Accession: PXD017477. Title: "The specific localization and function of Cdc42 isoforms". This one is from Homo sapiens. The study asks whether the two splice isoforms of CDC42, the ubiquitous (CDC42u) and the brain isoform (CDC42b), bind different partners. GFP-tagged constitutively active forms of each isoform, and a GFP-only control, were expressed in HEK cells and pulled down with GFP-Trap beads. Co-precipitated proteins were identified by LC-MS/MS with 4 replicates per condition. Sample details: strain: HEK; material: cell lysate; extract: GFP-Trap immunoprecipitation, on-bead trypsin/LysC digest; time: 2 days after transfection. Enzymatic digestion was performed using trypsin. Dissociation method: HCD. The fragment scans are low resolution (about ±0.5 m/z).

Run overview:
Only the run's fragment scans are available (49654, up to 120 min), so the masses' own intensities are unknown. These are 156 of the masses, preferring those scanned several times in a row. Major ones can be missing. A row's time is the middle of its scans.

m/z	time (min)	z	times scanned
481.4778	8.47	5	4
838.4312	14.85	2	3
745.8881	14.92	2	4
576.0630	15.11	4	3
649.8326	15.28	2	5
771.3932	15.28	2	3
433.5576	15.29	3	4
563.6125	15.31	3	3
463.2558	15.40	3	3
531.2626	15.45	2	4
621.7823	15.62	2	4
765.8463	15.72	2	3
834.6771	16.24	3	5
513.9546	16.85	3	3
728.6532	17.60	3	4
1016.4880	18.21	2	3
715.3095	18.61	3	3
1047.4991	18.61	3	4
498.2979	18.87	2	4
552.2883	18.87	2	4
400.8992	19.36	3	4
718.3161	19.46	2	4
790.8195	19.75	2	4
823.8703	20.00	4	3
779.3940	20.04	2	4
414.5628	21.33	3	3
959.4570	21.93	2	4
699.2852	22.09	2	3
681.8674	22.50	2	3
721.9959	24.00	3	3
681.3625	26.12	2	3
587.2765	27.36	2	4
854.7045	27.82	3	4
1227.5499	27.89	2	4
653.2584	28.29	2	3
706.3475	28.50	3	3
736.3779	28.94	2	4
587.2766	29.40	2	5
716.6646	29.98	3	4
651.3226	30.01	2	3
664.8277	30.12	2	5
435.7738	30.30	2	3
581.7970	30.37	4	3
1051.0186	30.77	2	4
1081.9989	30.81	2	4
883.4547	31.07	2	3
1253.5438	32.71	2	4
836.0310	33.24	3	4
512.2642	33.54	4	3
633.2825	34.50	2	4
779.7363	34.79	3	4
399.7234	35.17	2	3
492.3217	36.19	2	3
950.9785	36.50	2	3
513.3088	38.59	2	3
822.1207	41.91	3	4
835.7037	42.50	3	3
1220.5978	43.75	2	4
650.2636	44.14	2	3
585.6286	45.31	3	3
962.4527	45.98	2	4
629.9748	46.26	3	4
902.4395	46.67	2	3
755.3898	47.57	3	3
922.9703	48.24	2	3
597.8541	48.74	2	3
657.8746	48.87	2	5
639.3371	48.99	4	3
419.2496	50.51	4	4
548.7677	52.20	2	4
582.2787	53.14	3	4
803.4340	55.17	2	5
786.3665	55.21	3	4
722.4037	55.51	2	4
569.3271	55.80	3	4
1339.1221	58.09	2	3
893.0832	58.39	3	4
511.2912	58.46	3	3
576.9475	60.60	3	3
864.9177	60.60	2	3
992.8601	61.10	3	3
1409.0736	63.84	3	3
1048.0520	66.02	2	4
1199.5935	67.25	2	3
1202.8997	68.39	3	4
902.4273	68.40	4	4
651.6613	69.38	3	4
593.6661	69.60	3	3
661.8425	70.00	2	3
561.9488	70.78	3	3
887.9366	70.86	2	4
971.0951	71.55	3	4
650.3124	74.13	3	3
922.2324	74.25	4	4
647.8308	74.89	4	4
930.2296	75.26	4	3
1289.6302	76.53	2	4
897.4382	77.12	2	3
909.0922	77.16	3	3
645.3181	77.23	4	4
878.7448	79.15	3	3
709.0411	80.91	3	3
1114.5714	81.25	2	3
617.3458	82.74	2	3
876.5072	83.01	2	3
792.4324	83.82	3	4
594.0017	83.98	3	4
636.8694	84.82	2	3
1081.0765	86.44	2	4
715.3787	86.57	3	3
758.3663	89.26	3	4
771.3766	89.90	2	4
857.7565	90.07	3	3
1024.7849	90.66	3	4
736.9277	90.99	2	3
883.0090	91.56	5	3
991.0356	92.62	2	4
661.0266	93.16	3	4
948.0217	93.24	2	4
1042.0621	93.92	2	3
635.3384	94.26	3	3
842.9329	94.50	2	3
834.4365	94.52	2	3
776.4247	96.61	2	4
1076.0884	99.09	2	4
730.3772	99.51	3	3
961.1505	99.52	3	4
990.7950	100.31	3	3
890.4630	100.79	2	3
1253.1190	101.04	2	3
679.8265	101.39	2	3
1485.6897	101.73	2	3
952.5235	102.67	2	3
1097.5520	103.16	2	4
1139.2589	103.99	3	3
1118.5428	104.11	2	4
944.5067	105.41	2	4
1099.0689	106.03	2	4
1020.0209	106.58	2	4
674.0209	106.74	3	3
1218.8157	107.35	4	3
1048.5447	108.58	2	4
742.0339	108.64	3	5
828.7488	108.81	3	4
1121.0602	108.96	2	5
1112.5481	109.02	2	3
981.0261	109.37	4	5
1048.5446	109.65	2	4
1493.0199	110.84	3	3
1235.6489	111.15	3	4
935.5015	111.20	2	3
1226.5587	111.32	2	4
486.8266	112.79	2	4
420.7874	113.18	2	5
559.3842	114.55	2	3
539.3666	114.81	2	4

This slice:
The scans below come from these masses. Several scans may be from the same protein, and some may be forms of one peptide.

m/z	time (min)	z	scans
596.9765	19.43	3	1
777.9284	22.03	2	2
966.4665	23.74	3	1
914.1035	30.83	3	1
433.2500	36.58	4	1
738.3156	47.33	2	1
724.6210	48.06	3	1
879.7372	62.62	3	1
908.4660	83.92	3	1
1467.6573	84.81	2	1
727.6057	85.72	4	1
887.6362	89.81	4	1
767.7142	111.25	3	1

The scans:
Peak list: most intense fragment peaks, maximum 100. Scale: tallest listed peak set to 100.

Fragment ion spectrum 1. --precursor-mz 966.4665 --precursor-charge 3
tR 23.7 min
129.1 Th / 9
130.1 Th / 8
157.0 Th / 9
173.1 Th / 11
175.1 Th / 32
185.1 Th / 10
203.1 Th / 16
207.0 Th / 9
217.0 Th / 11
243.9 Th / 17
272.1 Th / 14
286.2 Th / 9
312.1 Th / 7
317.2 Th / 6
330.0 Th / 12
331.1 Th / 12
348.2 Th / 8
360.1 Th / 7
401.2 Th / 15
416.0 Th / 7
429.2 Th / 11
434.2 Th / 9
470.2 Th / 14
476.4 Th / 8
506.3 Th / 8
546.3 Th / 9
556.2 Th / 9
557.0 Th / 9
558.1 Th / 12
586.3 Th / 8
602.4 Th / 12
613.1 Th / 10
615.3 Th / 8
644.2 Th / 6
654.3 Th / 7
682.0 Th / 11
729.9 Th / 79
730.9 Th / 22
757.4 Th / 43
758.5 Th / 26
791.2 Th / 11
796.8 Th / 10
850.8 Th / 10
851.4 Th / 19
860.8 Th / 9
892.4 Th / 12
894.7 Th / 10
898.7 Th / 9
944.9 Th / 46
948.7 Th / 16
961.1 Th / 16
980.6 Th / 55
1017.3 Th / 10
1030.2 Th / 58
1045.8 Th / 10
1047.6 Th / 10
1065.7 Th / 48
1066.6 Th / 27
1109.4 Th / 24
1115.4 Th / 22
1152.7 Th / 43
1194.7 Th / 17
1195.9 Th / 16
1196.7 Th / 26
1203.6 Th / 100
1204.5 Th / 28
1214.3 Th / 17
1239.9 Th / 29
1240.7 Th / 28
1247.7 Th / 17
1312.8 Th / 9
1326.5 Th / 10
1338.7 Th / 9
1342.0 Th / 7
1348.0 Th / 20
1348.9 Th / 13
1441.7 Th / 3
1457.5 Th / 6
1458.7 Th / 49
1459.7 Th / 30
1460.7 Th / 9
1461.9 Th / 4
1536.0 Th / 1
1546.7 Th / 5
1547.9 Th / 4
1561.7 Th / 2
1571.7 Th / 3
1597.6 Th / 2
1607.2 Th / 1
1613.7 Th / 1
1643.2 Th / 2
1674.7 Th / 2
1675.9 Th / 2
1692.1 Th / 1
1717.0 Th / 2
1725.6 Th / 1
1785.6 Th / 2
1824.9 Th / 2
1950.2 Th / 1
Peptide: TTSESSSSPSASLKGPTSQESQ[Deamidated]LNAMKR (toss-up, 40%) / TTSESSSSPSASLKGPTSQESQLN[Deamidated]AMKR (long shot, 10%) / TTSESSSSPSASLKGPTSQ[Deamidated]ESQLNAMKR (long shot, 10%) / TTSESSSSPSASLKGPTSQESQLNAMKR picked at isotope +1 (long shot, 10%)
Assigned peaks under the best match: 157.0 -> y(1)-H2O, 175.1 -> y(1), 185.1 -> b(2)-H2O, 203.1 -> b(2), 272.1 -> b(3)-H2O, 286.2 -> y(2)-NH3, 401.2 -> b(4)-H2O, 434.2 -> y(3), 476.4 -> b(10)²⁺, 506.3 -> b(5), 602.4 -> y(5)-NH3, 948.7 -> y(8), 1065.7 -> y(20)²⁺, 1109.4 -> b(12), 1152.7 -> y(22)²⁺, 1196.7 -> y(23)²⁺, 1348.0 -> y(26)²⁺, 1547.9 -> y(14), 1675.9 -> y(15)

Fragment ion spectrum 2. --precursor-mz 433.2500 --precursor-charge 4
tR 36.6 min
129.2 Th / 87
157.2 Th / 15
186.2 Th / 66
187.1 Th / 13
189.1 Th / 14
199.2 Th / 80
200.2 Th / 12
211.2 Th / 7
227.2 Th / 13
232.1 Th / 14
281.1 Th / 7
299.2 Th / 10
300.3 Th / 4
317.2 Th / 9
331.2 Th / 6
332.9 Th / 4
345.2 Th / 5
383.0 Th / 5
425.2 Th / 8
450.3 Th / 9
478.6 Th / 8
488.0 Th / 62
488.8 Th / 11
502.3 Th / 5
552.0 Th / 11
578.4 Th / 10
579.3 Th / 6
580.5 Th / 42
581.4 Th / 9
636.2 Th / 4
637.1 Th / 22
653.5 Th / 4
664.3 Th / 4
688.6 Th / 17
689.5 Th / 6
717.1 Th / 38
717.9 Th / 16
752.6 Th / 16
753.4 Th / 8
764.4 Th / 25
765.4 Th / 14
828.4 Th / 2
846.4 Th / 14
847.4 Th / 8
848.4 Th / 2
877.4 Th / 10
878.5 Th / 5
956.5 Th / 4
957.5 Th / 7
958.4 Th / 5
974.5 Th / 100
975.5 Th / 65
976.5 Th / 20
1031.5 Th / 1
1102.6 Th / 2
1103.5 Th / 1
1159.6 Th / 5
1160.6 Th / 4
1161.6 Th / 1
Peptide: LIAGCIGKPLGEQFRK (very likely, 90%)
Assigned peaks: 129.2 -> y(1)-H2O, 199.2 -> a(2), 227.2 -> b(2), 383.0 -> y(6)²⁺, 425.2 -> y(11)³⁺, 450.3 -> y(3), 488.0 -> y(8)²⁺, 552.0 -> y(9)²⁺, 578.4 -> y(4), 580.5 -> y(10)²⁺, 637.1 -> y(11)²⁺, 688.6 -> y(12)²⁺, 717.1 -> y(13)²⁺, 752.6 -> y(14)²⁺, 764.4 -> y(6), 765.4 -> y(6) isotope, 877.4 -> y(7), 878.5 -> y(7) isotope, 956.5 -> y(8)-H2O, 957.5 -> y(8)-NH3, 958.4 -> y(8)-NH3 isotope, 974.5 -> y(8), 975.5 -> y(8) isotope, 1102.6 -> y(9), 1103.5 -> y(9) isotope, 1159.6 -> y(10), 1160.6 -> y(10) isotope

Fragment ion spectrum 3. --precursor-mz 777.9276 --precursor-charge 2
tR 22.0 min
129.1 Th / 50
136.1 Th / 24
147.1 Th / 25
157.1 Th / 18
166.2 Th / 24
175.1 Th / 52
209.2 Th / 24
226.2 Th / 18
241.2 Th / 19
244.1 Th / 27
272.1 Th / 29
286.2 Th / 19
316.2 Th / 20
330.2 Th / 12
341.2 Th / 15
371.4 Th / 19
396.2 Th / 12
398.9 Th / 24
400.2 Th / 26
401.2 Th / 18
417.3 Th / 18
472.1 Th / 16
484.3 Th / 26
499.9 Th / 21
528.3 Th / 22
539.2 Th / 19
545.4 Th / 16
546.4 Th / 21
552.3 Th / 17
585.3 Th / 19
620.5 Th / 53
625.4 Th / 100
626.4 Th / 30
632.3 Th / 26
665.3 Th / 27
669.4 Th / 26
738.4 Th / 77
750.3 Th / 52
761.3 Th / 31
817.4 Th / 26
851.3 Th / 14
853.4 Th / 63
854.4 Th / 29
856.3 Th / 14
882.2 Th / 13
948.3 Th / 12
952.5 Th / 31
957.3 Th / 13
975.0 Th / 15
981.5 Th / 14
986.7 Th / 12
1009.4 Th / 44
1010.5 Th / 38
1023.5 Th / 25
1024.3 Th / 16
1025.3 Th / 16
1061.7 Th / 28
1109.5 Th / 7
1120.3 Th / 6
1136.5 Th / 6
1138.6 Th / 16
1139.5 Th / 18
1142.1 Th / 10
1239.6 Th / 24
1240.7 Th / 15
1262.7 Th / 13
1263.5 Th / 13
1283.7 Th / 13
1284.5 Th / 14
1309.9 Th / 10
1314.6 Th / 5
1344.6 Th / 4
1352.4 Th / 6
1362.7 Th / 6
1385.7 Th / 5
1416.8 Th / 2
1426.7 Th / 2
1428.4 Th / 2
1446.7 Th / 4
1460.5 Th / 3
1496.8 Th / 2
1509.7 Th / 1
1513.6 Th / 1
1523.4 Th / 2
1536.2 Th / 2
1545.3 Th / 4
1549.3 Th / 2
Peptide: SDITEGVDIPKKPR (near certain, 99%)
Assigned peaks: 157.1 -> y(1)-H2O, 175.1 -> y(1), 272.1 -> y(2), 316.2 -> b(3), 400.2 -> y(3), 528.3 -> y(4), 620.5 -> y(11)²⁺, 625.4 -> y(5), 626.4 -> y(5) isotope, 738.4 -> y(6), 817.4 -> b(8), 853.4 -> y(7), 854.4 -> y(7) isotope, 952.5 -> y(8), 1009.4 -> y(9) or b(10)-H2O, 1138.6 -> y(10), 1239.6 -> y(11), 1240.7 -> y(11) isotope, 1283.7 -> b(12), 1362.7 -> b(13)-H2O

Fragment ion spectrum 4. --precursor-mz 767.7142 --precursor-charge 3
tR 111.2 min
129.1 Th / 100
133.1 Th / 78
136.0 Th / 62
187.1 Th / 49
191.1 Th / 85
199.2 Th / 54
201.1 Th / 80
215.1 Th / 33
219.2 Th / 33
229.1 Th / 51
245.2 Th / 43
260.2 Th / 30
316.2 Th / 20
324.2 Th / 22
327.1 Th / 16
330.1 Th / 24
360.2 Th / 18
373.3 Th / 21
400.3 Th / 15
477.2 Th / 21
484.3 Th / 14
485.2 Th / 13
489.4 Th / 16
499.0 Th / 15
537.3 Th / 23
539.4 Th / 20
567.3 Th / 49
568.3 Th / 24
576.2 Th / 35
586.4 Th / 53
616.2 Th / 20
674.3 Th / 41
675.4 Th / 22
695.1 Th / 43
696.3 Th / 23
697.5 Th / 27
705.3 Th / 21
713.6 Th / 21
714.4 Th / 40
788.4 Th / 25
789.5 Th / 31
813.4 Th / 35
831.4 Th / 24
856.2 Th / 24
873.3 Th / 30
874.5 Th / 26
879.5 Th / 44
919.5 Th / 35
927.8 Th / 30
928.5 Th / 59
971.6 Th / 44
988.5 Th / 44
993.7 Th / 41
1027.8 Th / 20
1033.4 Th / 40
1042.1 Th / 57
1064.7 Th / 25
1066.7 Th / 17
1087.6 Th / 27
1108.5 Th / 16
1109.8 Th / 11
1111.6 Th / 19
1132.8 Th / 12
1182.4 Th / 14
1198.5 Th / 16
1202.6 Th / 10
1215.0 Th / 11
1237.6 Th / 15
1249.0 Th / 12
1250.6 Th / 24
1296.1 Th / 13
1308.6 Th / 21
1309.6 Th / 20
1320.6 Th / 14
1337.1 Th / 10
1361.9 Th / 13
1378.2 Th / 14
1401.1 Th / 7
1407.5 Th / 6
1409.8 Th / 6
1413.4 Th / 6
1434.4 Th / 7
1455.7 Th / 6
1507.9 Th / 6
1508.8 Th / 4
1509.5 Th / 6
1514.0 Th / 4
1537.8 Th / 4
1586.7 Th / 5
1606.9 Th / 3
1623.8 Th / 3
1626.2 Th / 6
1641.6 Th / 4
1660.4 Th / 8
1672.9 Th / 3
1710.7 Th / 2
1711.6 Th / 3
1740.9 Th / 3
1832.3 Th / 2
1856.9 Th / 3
Peptide: AFPMTMDEKYVNSIWDLLK (near certain, 99%)
Assigned peaks: 129.1 -> y(1)-H2O, 136.0 -> Y immonium, 187.1 -> y(3)²⁺, 191.1 -> a(2), 201.1 -> b(2)-H2O, 219.2 -> b(2), 260.2 -> y(2), 316.2 -> b(3), 373.3 -> y(3), 674.3 -> y(5), 675.4 -> y(5) isotope, 695.1 -> y(17)³⁺, 705.3 -> b(12)-H2O²⁺, 714.4 -> b(12)²⁺, 927.8 -> y(15)²⁺, 988.5 -> y(8), 993.7 -> y(16)²⁺, 1042.1 -> y(17)²⁺, 1087.6 -> y(9), 1250.6 -> y(10), 1507.9 -> y(12), 1508.8 -> y(12) isotope

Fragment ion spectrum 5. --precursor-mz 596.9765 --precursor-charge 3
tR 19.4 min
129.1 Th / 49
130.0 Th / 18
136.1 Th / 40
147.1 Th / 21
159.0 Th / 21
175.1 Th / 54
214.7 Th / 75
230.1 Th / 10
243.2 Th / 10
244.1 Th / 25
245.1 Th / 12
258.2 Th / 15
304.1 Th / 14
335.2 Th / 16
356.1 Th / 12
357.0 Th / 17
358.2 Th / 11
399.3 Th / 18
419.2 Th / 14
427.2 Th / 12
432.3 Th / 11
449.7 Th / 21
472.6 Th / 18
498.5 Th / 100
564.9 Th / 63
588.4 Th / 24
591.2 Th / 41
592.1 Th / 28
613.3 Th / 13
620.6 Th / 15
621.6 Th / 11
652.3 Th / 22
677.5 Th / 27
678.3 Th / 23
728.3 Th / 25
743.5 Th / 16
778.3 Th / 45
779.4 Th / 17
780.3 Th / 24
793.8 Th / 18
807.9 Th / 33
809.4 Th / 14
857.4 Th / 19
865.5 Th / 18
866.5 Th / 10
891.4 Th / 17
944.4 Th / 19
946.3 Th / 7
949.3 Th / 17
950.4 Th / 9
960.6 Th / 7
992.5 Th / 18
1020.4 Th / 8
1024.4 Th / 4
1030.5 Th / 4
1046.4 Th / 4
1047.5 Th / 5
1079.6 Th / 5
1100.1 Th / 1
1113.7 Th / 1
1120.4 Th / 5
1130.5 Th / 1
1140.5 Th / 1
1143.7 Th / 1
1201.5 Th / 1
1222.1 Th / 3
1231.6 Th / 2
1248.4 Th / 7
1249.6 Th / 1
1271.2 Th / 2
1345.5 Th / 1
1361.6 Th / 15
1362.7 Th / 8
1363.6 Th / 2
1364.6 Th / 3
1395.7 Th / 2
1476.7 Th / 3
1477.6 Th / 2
Peptide: RRDIQQTLTQNMER (near certain, 99%)
Assigned peaks: 129.1 -> a(1), 175.1 -> y(1), 214.7 -> b(3)²⁺, 304.1 -> y(2), 335.2 -> b(5)²⁺, 399.3 -> b(6)²⁺, 449.7 -> b(7)²⁺, 591.2 -> p-H2O³⁺, 620.6 -> b(10)²⁺, 652.3 -> b(5)-NH3, 677.5 -> y(5) or b(11)²⁺, 743.5 -> b(12)²⁺, 778.3 -> y(6), 780.3 -> b(6)-NH3, 807.9 -> b(13)²⁺, 891.4 -> y(7), 992.5 -> y(8), 1120.4 -> y(9), 1248.4 -> y(10), 1249.6 -> y(10) isotope, 1361.6 -> y(11), 1362.7 -> y(11) isotope, 1476.7 -> y(12), 1477.6 -> y(12) isotope

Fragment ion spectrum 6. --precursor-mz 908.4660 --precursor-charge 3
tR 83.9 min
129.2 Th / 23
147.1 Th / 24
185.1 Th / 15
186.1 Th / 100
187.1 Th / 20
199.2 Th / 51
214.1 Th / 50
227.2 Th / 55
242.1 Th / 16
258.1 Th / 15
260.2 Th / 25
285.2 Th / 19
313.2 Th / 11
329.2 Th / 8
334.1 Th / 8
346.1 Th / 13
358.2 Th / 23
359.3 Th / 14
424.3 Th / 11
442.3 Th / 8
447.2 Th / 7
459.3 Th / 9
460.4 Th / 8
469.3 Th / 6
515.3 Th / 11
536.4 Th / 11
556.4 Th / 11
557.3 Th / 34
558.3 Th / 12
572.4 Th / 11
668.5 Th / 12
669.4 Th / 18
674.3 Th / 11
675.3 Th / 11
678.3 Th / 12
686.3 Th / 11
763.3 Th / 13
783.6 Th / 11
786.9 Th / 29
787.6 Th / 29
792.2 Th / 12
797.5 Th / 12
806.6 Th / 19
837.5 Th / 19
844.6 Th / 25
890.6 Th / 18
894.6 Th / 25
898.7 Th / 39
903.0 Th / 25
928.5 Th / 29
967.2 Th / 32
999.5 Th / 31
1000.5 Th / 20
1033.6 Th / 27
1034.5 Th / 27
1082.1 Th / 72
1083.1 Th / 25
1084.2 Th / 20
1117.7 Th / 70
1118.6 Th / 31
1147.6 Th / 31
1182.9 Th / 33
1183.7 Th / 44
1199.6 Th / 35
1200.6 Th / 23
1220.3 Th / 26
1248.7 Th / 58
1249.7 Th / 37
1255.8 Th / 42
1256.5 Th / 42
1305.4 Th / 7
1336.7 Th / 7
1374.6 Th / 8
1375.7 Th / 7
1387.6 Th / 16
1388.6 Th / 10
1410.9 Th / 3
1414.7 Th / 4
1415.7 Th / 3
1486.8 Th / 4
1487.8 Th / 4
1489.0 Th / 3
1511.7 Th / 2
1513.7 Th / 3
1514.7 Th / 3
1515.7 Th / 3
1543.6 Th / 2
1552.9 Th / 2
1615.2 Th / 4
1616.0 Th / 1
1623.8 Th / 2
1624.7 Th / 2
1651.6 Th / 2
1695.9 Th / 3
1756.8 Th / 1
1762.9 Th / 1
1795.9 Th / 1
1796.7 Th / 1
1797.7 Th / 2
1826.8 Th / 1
Peptide: NVADDYIHTAACLHSLALEEPTVIK (very likely, 90%)
Assigned peaks: 129.2 -> y(1)-H2O, 147.1 -> y(1), 186.1 -> a(2), 214.1 -> b(2), 242.1 -> y(2)-H2O, 258.1 -> b(5)²⁺, 260.2 -> y(2), 285.2 -> b(3), 359.3 -> y(3), 442.3 -> y(4)-H2O, 515.3 -> b(9)²⁺ or b(5), 557.3 -> y(5), 558.3 -> y(5) isotope, 678.3 -> b(6), 686.3 -> y(6), 763.3 -> a(7) or b(14)²⁺, 797.5 -> b(15)-H2O²⁺ or y(7)-H2O, 806.6 -> b(15)²⁺, 837.5 -> y(23)³⁺, 898.7 -> y(17)²⁺ or b(17)²⁺, 928.5 -> y(8), 967.2 -> y(18)²⁺, 999.5 -> y(9), 1000.5 -> y(9) isotope, 1182.9 -> b(22)²⁺, 1199.6 -> y(11), 1200.6 -> y(11) isotope, 1220.3 -> y(22)²⁺, 1255.8 -> y(23)²⁺, 1256.5 -> b(12)-H2O, 1305.4 -> y(24)²⁺, 1336.7 -> y(12), 1387.6 -> b(13), 1388.6 -> b(13) isotope, 1552.9 -> y(14), 1623.8 -> y(15), 1624.7 -> y(15) isotope, 1795.9 -> y(17)

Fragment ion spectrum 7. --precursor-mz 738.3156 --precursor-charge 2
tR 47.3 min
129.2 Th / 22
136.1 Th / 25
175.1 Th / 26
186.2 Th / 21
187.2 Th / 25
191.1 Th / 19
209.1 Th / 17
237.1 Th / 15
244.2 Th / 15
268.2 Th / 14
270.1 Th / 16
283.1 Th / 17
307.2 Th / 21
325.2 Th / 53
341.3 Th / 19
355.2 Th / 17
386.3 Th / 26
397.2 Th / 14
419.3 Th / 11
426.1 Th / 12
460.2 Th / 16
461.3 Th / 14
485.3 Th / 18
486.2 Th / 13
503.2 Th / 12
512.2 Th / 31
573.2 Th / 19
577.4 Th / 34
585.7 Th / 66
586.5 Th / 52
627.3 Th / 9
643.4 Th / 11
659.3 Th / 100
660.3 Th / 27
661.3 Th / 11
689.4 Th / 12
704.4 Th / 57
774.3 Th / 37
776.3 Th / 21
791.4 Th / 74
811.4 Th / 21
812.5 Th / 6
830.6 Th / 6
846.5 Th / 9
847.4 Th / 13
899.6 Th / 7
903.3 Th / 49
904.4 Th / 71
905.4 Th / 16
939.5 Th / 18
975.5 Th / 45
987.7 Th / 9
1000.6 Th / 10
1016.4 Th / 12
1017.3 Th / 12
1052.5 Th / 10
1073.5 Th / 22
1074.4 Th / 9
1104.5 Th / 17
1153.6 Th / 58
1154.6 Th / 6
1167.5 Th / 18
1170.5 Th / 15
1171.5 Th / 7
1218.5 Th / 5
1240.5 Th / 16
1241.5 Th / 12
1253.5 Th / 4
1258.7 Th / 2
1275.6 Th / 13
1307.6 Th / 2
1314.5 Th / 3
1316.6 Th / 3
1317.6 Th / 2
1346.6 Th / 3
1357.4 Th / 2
Peptide: SCDPGLEDPCGLNR (very likely, 90%)
Assigned peaks: 175.1 -> y(1), 191.1 -> b(2), 460.2 -> b(5), 573.2 -> b(6), 585.7 -> y(11)²⁺, 643.4 -> y(12)²⁺, 659.3 -> y(6), 660.3 -> y(6) isotope, 774.3 -> y(7), 903.3 -> y(8), 1016.4 -> y(9), 1073.5 -> y(10), 1170.5 -> y(11), 1171.5 -> y(11) isotope

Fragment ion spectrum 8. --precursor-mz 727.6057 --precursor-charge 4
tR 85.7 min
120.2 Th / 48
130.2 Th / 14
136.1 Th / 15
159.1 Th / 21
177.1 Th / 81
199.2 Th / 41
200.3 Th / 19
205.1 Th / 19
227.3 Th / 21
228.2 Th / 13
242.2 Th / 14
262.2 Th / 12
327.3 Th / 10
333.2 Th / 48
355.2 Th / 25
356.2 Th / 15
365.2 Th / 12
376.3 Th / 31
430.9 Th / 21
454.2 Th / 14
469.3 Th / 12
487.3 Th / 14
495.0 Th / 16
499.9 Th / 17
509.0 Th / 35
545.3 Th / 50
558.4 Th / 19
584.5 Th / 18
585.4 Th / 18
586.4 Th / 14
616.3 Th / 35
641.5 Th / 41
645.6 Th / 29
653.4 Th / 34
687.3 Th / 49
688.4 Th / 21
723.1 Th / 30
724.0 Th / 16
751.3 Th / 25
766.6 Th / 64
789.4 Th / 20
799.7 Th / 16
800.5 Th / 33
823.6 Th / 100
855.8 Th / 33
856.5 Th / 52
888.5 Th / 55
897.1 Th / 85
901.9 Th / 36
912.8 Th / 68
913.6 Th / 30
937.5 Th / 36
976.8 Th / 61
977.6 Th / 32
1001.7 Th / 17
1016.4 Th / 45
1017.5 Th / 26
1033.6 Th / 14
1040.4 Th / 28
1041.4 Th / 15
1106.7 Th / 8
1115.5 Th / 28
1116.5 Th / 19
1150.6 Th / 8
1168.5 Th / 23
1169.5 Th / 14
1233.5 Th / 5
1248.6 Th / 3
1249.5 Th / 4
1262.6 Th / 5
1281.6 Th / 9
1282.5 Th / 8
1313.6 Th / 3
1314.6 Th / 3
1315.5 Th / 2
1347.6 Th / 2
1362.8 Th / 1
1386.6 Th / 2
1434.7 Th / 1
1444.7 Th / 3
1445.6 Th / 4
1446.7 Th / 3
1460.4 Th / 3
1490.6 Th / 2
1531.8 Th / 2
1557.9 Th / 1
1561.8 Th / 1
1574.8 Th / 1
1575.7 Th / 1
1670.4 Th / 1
Peptide: GFFTQHAVQVFNSYIQCHLAAPDGTR (very likely, 90%)
Assigned peaks: 120.2 -> F immonium, 136.1 -> Y immonium, 177.1 -> a(2), 205.1 -> b(2), 227.3 -> b(4)²⁺, 333.2 -> y(3), 469.3 -> y(9)²⁺, 509.0 -> b(9)²⁺, 545.3 -> y(5), 558.4 -> b(10)²⁺, 616.3 -> y(6), 641.5 -> y(12)²⁺, 687.3 -> y(7), 688.4 -> y(7) isotope, 766.6 -> y(14)²⁺, 789.4 -> b(7), 800.5 -> y(8), 823.6 -> y(15)²⁺, 888.5 -> b(8), 897.1 -> y(16)²⁺, 901.9 -> y(24)³⁺, 937.5 -> y(9), 1001.7 -> y(18)-H2O²⁺, 1016.4 -> b(9), 1017.5 -> b(9) isotope, 1040.4 -> y(10), 1041.4 -> y(10) isotope, 1115.5 -> b(10), 1116.5 -> b(10) isotope, 1150.6 -> y(11)-H2O, 1168.5 -> y(11), 1169.5 -> y(11) isotope, 1262.6 -> b(11), 1281.6 -> y(12), 1282.5 -> y(12) isotope, 1444.7 -> y(13), 1445.6 -> b(13)-H2O, 1531.8 -> y(14)

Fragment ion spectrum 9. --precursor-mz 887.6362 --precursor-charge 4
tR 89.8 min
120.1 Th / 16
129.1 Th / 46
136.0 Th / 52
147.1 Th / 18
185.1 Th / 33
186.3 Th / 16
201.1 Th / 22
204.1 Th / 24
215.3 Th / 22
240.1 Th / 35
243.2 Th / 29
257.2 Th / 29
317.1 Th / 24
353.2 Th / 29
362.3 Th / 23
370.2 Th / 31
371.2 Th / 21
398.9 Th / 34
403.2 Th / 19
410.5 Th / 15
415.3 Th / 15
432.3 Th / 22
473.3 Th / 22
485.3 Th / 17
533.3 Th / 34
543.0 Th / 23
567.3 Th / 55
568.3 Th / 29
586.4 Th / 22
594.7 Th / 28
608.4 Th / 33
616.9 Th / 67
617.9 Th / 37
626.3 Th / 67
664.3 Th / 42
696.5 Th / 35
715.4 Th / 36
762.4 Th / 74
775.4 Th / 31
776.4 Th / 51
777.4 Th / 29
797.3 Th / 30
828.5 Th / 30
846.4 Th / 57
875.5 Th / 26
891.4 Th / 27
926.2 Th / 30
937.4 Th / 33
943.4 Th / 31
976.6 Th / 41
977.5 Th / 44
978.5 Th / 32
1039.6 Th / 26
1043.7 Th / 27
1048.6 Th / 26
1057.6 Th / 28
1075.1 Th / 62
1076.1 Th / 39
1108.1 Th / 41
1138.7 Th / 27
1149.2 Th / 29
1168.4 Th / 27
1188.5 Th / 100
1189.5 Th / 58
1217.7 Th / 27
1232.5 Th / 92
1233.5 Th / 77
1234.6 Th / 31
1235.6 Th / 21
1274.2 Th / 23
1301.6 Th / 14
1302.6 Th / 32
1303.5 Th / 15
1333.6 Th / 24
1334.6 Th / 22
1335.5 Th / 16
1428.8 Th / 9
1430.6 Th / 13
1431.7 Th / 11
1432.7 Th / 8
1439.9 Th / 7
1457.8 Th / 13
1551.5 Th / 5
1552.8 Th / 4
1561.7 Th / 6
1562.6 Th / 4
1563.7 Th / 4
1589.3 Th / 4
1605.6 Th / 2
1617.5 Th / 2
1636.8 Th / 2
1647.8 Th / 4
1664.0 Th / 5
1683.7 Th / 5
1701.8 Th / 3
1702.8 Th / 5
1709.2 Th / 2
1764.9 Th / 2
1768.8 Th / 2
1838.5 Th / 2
Peptide: GADHSSAPPADGDDEEMMATEVTPSAMAELTDLGK picked at isotope +1 (near certain, 99%)
Assigned peaks: 129.1 -> b(2) or y(1)-H2O, 147.1 -> y(1), 204.1 -> y(2), 317.1 -> y(3), 353.2 -> a(4) or b(8)-H2O²⁺, 362.3 -> b(8)²⁺, 410.5 -> b(9)²⁺, 415.3 -> y(4)-NH3, 432.3 -> y(4), 533.3 -> y(5), 616.9 -> y(12)²⁺, 626.3 -> b(7), 775.4 -> y(7), 776.4 -> b(16)²⁺, 846.4 -> y(8), 891.4 -> b(10), 977.5 -> y(9), 978.5 -> y(9) isotope, 1048.6 -> y(10), 1149.2 -> b(23)-H2O²⁺, 1232.5 -> y(12), 1233.5 -> y(12) isotope, 1333.6 -> y(13), 1334.6 -> y(13) isotope, 1551.5 -> b(16), 1561.7 -> y(15), 1562.6 -> y(15) isotope

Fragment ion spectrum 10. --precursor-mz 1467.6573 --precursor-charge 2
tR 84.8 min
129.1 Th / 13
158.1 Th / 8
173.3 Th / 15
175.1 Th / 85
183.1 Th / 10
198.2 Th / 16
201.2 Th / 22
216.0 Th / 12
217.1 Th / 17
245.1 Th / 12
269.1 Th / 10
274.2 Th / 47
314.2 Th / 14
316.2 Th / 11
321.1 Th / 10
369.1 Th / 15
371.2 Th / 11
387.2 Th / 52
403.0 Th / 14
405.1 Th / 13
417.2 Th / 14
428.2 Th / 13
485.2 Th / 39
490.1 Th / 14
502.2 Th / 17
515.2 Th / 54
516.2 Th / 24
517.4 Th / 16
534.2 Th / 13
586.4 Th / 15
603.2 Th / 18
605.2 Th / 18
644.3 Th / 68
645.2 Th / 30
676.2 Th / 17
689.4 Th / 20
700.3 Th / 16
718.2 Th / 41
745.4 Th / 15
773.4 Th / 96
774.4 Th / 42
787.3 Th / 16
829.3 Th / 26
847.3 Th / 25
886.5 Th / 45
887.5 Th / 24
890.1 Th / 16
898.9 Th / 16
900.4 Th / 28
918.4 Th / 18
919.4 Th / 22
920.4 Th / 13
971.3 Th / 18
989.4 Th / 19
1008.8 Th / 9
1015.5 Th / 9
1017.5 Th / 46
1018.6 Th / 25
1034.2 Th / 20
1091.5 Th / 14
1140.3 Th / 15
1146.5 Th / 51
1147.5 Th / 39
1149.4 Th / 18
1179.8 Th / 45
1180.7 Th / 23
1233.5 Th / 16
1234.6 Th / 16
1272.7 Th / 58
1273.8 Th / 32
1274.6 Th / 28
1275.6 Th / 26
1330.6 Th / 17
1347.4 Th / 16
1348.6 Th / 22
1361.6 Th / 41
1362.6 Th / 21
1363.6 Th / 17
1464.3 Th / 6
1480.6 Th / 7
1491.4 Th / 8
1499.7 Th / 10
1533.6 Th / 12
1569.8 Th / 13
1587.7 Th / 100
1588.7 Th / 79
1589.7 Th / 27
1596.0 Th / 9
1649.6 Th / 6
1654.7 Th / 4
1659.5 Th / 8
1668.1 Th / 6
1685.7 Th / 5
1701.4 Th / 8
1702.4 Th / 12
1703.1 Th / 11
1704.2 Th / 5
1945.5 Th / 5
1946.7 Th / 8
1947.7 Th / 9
Peptide: SLLCGEDEAADENPESQEMLEEQLVR (very likely, 90%)
Assigned peaks: 158.1 -> y(1)-NH3, 175.1 -> y(1), 183.1 -> b(2)-H2O, 201.2 -> b(2), 274.2 -> y(2), 314.2 -> b(3), 369.1 -> y(3)-H2O, 387.2 -> y(3), 417.2 -> b(4), 515.2 -> y(4), 516.2 -> y(4) isotope, 603.2 -> b(6), 644.3 -> y(5), 645.2 -> y(5) isotope, 700.3 -> b(7)-H2O, 718.2 -> b(7), 773.4 -> y(6), 774.4 -> y(6) isotope, 829.3 -> b(8)-H2O, 847.3 -> b(8), 886.5 -> y(7), 887.5 -> y(7) isotope, 900.4 -> b(9)-H2O, 918.4 -> b(9), 971.3 -> b(10)-H2O, 989.4 -> b(10), 1017.5 -> y(8), 1018.6 -> y(8) isotope, 1146.5 -> y(9), 1147.5 -> y(9) isotope, 1233.5 -> b(12), 1274.6 -> y(10), 1275.6 -> y(10) isotope, 1347.4 -> b(13), 1361.6 -> y(11), 1362.6 -> y(11) isotope, 1587.7 -> y(13), 1588.7 -> y(13) isotope

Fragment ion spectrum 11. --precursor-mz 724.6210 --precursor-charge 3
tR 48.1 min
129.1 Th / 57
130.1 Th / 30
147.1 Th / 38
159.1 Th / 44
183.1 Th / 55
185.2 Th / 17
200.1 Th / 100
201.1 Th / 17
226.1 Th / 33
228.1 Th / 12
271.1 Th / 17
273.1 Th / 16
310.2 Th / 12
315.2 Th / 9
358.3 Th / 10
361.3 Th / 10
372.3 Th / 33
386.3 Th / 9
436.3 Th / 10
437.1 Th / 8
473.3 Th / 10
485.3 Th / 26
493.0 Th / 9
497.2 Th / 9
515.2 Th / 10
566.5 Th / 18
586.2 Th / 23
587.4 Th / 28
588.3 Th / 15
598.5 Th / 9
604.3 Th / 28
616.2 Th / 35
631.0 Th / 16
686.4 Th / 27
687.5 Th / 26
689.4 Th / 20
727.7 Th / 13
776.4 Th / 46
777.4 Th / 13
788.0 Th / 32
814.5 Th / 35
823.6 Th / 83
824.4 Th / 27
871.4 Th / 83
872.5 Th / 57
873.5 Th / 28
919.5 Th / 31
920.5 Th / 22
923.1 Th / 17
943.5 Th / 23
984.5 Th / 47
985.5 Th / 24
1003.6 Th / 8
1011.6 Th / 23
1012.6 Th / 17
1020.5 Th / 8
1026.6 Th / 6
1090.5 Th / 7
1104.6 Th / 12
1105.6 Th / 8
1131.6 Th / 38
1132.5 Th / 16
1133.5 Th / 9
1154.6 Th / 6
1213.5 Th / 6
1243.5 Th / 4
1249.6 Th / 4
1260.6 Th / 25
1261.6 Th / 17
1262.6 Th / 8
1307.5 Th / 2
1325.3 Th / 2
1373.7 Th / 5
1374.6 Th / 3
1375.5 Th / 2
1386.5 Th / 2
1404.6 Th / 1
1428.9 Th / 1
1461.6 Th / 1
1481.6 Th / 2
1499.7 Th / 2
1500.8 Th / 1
Peptide: no reliable match

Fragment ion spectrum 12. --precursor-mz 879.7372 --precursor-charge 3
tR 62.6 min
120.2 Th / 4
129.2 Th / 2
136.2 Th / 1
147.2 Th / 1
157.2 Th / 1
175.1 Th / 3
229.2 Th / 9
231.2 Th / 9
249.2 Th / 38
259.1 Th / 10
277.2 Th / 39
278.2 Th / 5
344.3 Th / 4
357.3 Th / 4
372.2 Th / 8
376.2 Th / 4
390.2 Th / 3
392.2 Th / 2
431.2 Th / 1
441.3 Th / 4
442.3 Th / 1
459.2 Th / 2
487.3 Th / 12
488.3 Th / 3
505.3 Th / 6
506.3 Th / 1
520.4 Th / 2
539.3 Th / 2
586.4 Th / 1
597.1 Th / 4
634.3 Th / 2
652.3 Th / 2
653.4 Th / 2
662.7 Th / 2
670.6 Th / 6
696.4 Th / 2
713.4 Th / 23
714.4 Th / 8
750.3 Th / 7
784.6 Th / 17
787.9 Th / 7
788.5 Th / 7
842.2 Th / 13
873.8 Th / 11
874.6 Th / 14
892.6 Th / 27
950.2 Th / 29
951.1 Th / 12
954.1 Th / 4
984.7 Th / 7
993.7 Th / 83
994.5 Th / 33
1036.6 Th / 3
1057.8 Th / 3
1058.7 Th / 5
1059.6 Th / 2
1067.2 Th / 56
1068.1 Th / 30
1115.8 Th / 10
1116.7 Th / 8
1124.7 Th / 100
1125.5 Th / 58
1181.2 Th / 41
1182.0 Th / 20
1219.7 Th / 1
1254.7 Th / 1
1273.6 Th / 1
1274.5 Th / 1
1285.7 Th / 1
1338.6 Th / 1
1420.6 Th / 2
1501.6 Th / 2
Peptide: EFIDFSDTDEVFRGHEPGQAANR (near certain, 99%)
Assigned peaks: 120.2 -> F immonium, 175.1 -> y(1), 249.2 -> a(2), 259.1 -> b(2)-H2O, 277.2 -> b(2), 357.3 -> y(7)²⁺, 372.2 -> b(3)-H2O, 390.2 -> b(3), 487.3 -> b(4)-H2O, 488.3 -> b(4)-H2O isotope, 505.3 -> b(4), 506.3 -> b(4) isotope, 597.1 -> y(11)²⁺, 652.3 -> b(5), 670.6 -> y(12)²⁺, 713.4 -> y(7), 714.4 -> y(7) isotope, 750.3 -> y(20)³⁺, 784.6 -> y(14)²⁺, 787.9 -> y(21)³⁺, 842.2 -> y(15)²⁺ or y(8), 873.8 -> p-H2O³⁺, 892.6 -> y(16)²⁺, 950.2 -> y(17)²⁺, 954.1 -> b(16)-H2O²⁺, 984.7 -> y(18)-H2O²⁺, 993.7 -> y(18)²⁺, 1036.6 -> y(10), 1067.2 -> y(19)²⁺, 1115.8 -> y(20)-H2O²⁺, 1124.7 -> y(20)²⁺, 1181.2 -> y(21)²⁺

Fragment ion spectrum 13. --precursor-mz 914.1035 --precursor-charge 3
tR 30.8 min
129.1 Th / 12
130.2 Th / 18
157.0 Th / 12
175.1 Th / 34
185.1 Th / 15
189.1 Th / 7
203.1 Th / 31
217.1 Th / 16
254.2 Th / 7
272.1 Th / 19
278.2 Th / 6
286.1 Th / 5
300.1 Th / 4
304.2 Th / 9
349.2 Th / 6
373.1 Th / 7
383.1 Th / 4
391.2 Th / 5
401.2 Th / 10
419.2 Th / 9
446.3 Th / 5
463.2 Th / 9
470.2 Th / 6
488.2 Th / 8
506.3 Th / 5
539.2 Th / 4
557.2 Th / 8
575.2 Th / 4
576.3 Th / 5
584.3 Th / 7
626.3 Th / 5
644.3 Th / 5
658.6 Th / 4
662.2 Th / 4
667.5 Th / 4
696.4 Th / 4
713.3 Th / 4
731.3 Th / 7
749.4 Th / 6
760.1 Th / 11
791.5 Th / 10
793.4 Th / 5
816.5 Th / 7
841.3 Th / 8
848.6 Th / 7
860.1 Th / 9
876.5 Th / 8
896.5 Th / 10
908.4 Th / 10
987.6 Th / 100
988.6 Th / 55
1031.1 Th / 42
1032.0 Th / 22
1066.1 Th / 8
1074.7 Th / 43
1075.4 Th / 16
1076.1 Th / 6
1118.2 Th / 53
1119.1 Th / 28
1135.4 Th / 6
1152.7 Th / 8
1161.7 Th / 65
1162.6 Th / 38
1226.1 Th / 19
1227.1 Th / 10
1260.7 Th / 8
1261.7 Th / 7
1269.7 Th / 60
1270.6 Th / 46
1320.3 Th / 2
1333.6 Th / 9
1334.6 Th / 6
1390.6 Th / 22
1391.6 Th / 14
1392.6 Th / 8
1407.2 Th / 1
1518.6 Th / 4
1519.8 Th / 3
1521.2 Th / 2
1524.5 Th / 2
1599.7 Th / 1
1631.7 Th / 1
Peptide: TTSESSSSPSASLKGPTSQESQLNAMK (near certain, 99%)
Assigned peaks: 129.1 -> y(1)-H2O, 130.2 -> y(1)-NH3, 175.1 -> a(2), 185.1 -> b(2)-H2O, 203.1 -> b(2), 272.1 -> b(3)-H2O, 278.2 -> y(2), 349.2 -> y(3), 391.2 -> a(4), 401.2 -> b(4)-H2O, 419.2 -> b(4), 446.3 -> y(4)-NH3, 463.2 -> y(4), 488.2 -> b(5)-H2O, 506.3 -> b(5), 575.2 -> b(6)-H2O, 576.3 -> y(5), 662.2 -> b(7)-H2O, 749.4 -> b(8)-H2O, 760.1 -> y(14)²⁺, 791.5 -> y(7), 816.5 -> y(15)²⁺, 860.1 -> y(16)²⁺, 908.4 -> p-H2O³⁺, 987.6 -> y(19)²⁺, 1031.1 -> y(20)²⁺, 1074.7 -> y(21)²⁺, 1118.2 -> y(22)²⁺, 1135.4 -> y(10), 1152.7 -> y(23)-H2O²⁺, 1161.7 -> y(23)²⁺, 1226.1 -> y(24)²⁺, 1260.7 -> y(25)-H2O²⁺, 1269.7 -> y(25)²⁺, 1333.6 -> y(12), 1334.6 -> y(12) isotope, 1390.6 -> y(13), 1391.6 -> y(13) isotope, 1518.6 -> y(14), 1519.8 -> y(14) isotope, 1631.7 -> y(15)

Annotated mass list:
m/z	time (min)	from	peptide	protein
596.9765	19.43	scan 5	RRDIQQTLTQNMER	XPO5
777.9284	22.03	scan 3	SDITEGVDIPKKPR	INTS12
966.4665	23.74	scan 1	TTSESSSSPSASLKGPTSQESQ[Deamidated]LNAMKR (only a guess)	INTS12, if the peptide is right
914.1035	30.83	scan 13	TTSESSSSPSASLKGPTSQESQLNAMK	INTS12
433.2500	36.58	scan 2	LIAGCIGKPLGEQFRK	XPO5
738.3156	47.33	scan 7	SCDPGLEDPCGLNR	XPO5
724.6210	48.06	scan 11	unassigned	-
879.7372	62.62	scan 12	EFIDFSDTDEVFRGHEPGQAANR	XPO4
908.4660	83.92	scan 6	NVADDYIHTAACLHSLALEEPTVIK	SNX5
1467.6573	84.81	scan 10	SLLCGEDEAADENPESQEMLEEQLVR	XPO5
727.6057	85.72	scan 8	GFFTQHAVQVFNSYIQCHLAAPDGTR	XPO4
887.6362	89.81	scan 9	GADHSSAPPADGDDEEMMATEVTPSAMAELTDLGK picked at isotope +1	XPO5
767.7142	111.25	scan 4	AFPMTMDEKYVNSIWDLLK	CUL3

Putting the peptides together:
- Scans 2, 5, 7, 9 and 10: 5 peptides of Exportin-5 (XPO5, Q9HAV4). These scans cover residues 175-188, 705-718, 938-963, 982-1016 and 1153-1168 of its 1204 residues.
- Scans 3 and 13: 2 peptides of Integrator complex subunit 12 (INTS12, Q96CB8). These scans cover residues 106-119 and 420-446 of its 462 residues. Scan 1 may belong here too.
- Scans 8 and 12: 2 peptides of Exportin-4 (XPO4, Q9C0E2). These scans cover residues 423-448 and 925-947 of its 1151 residues.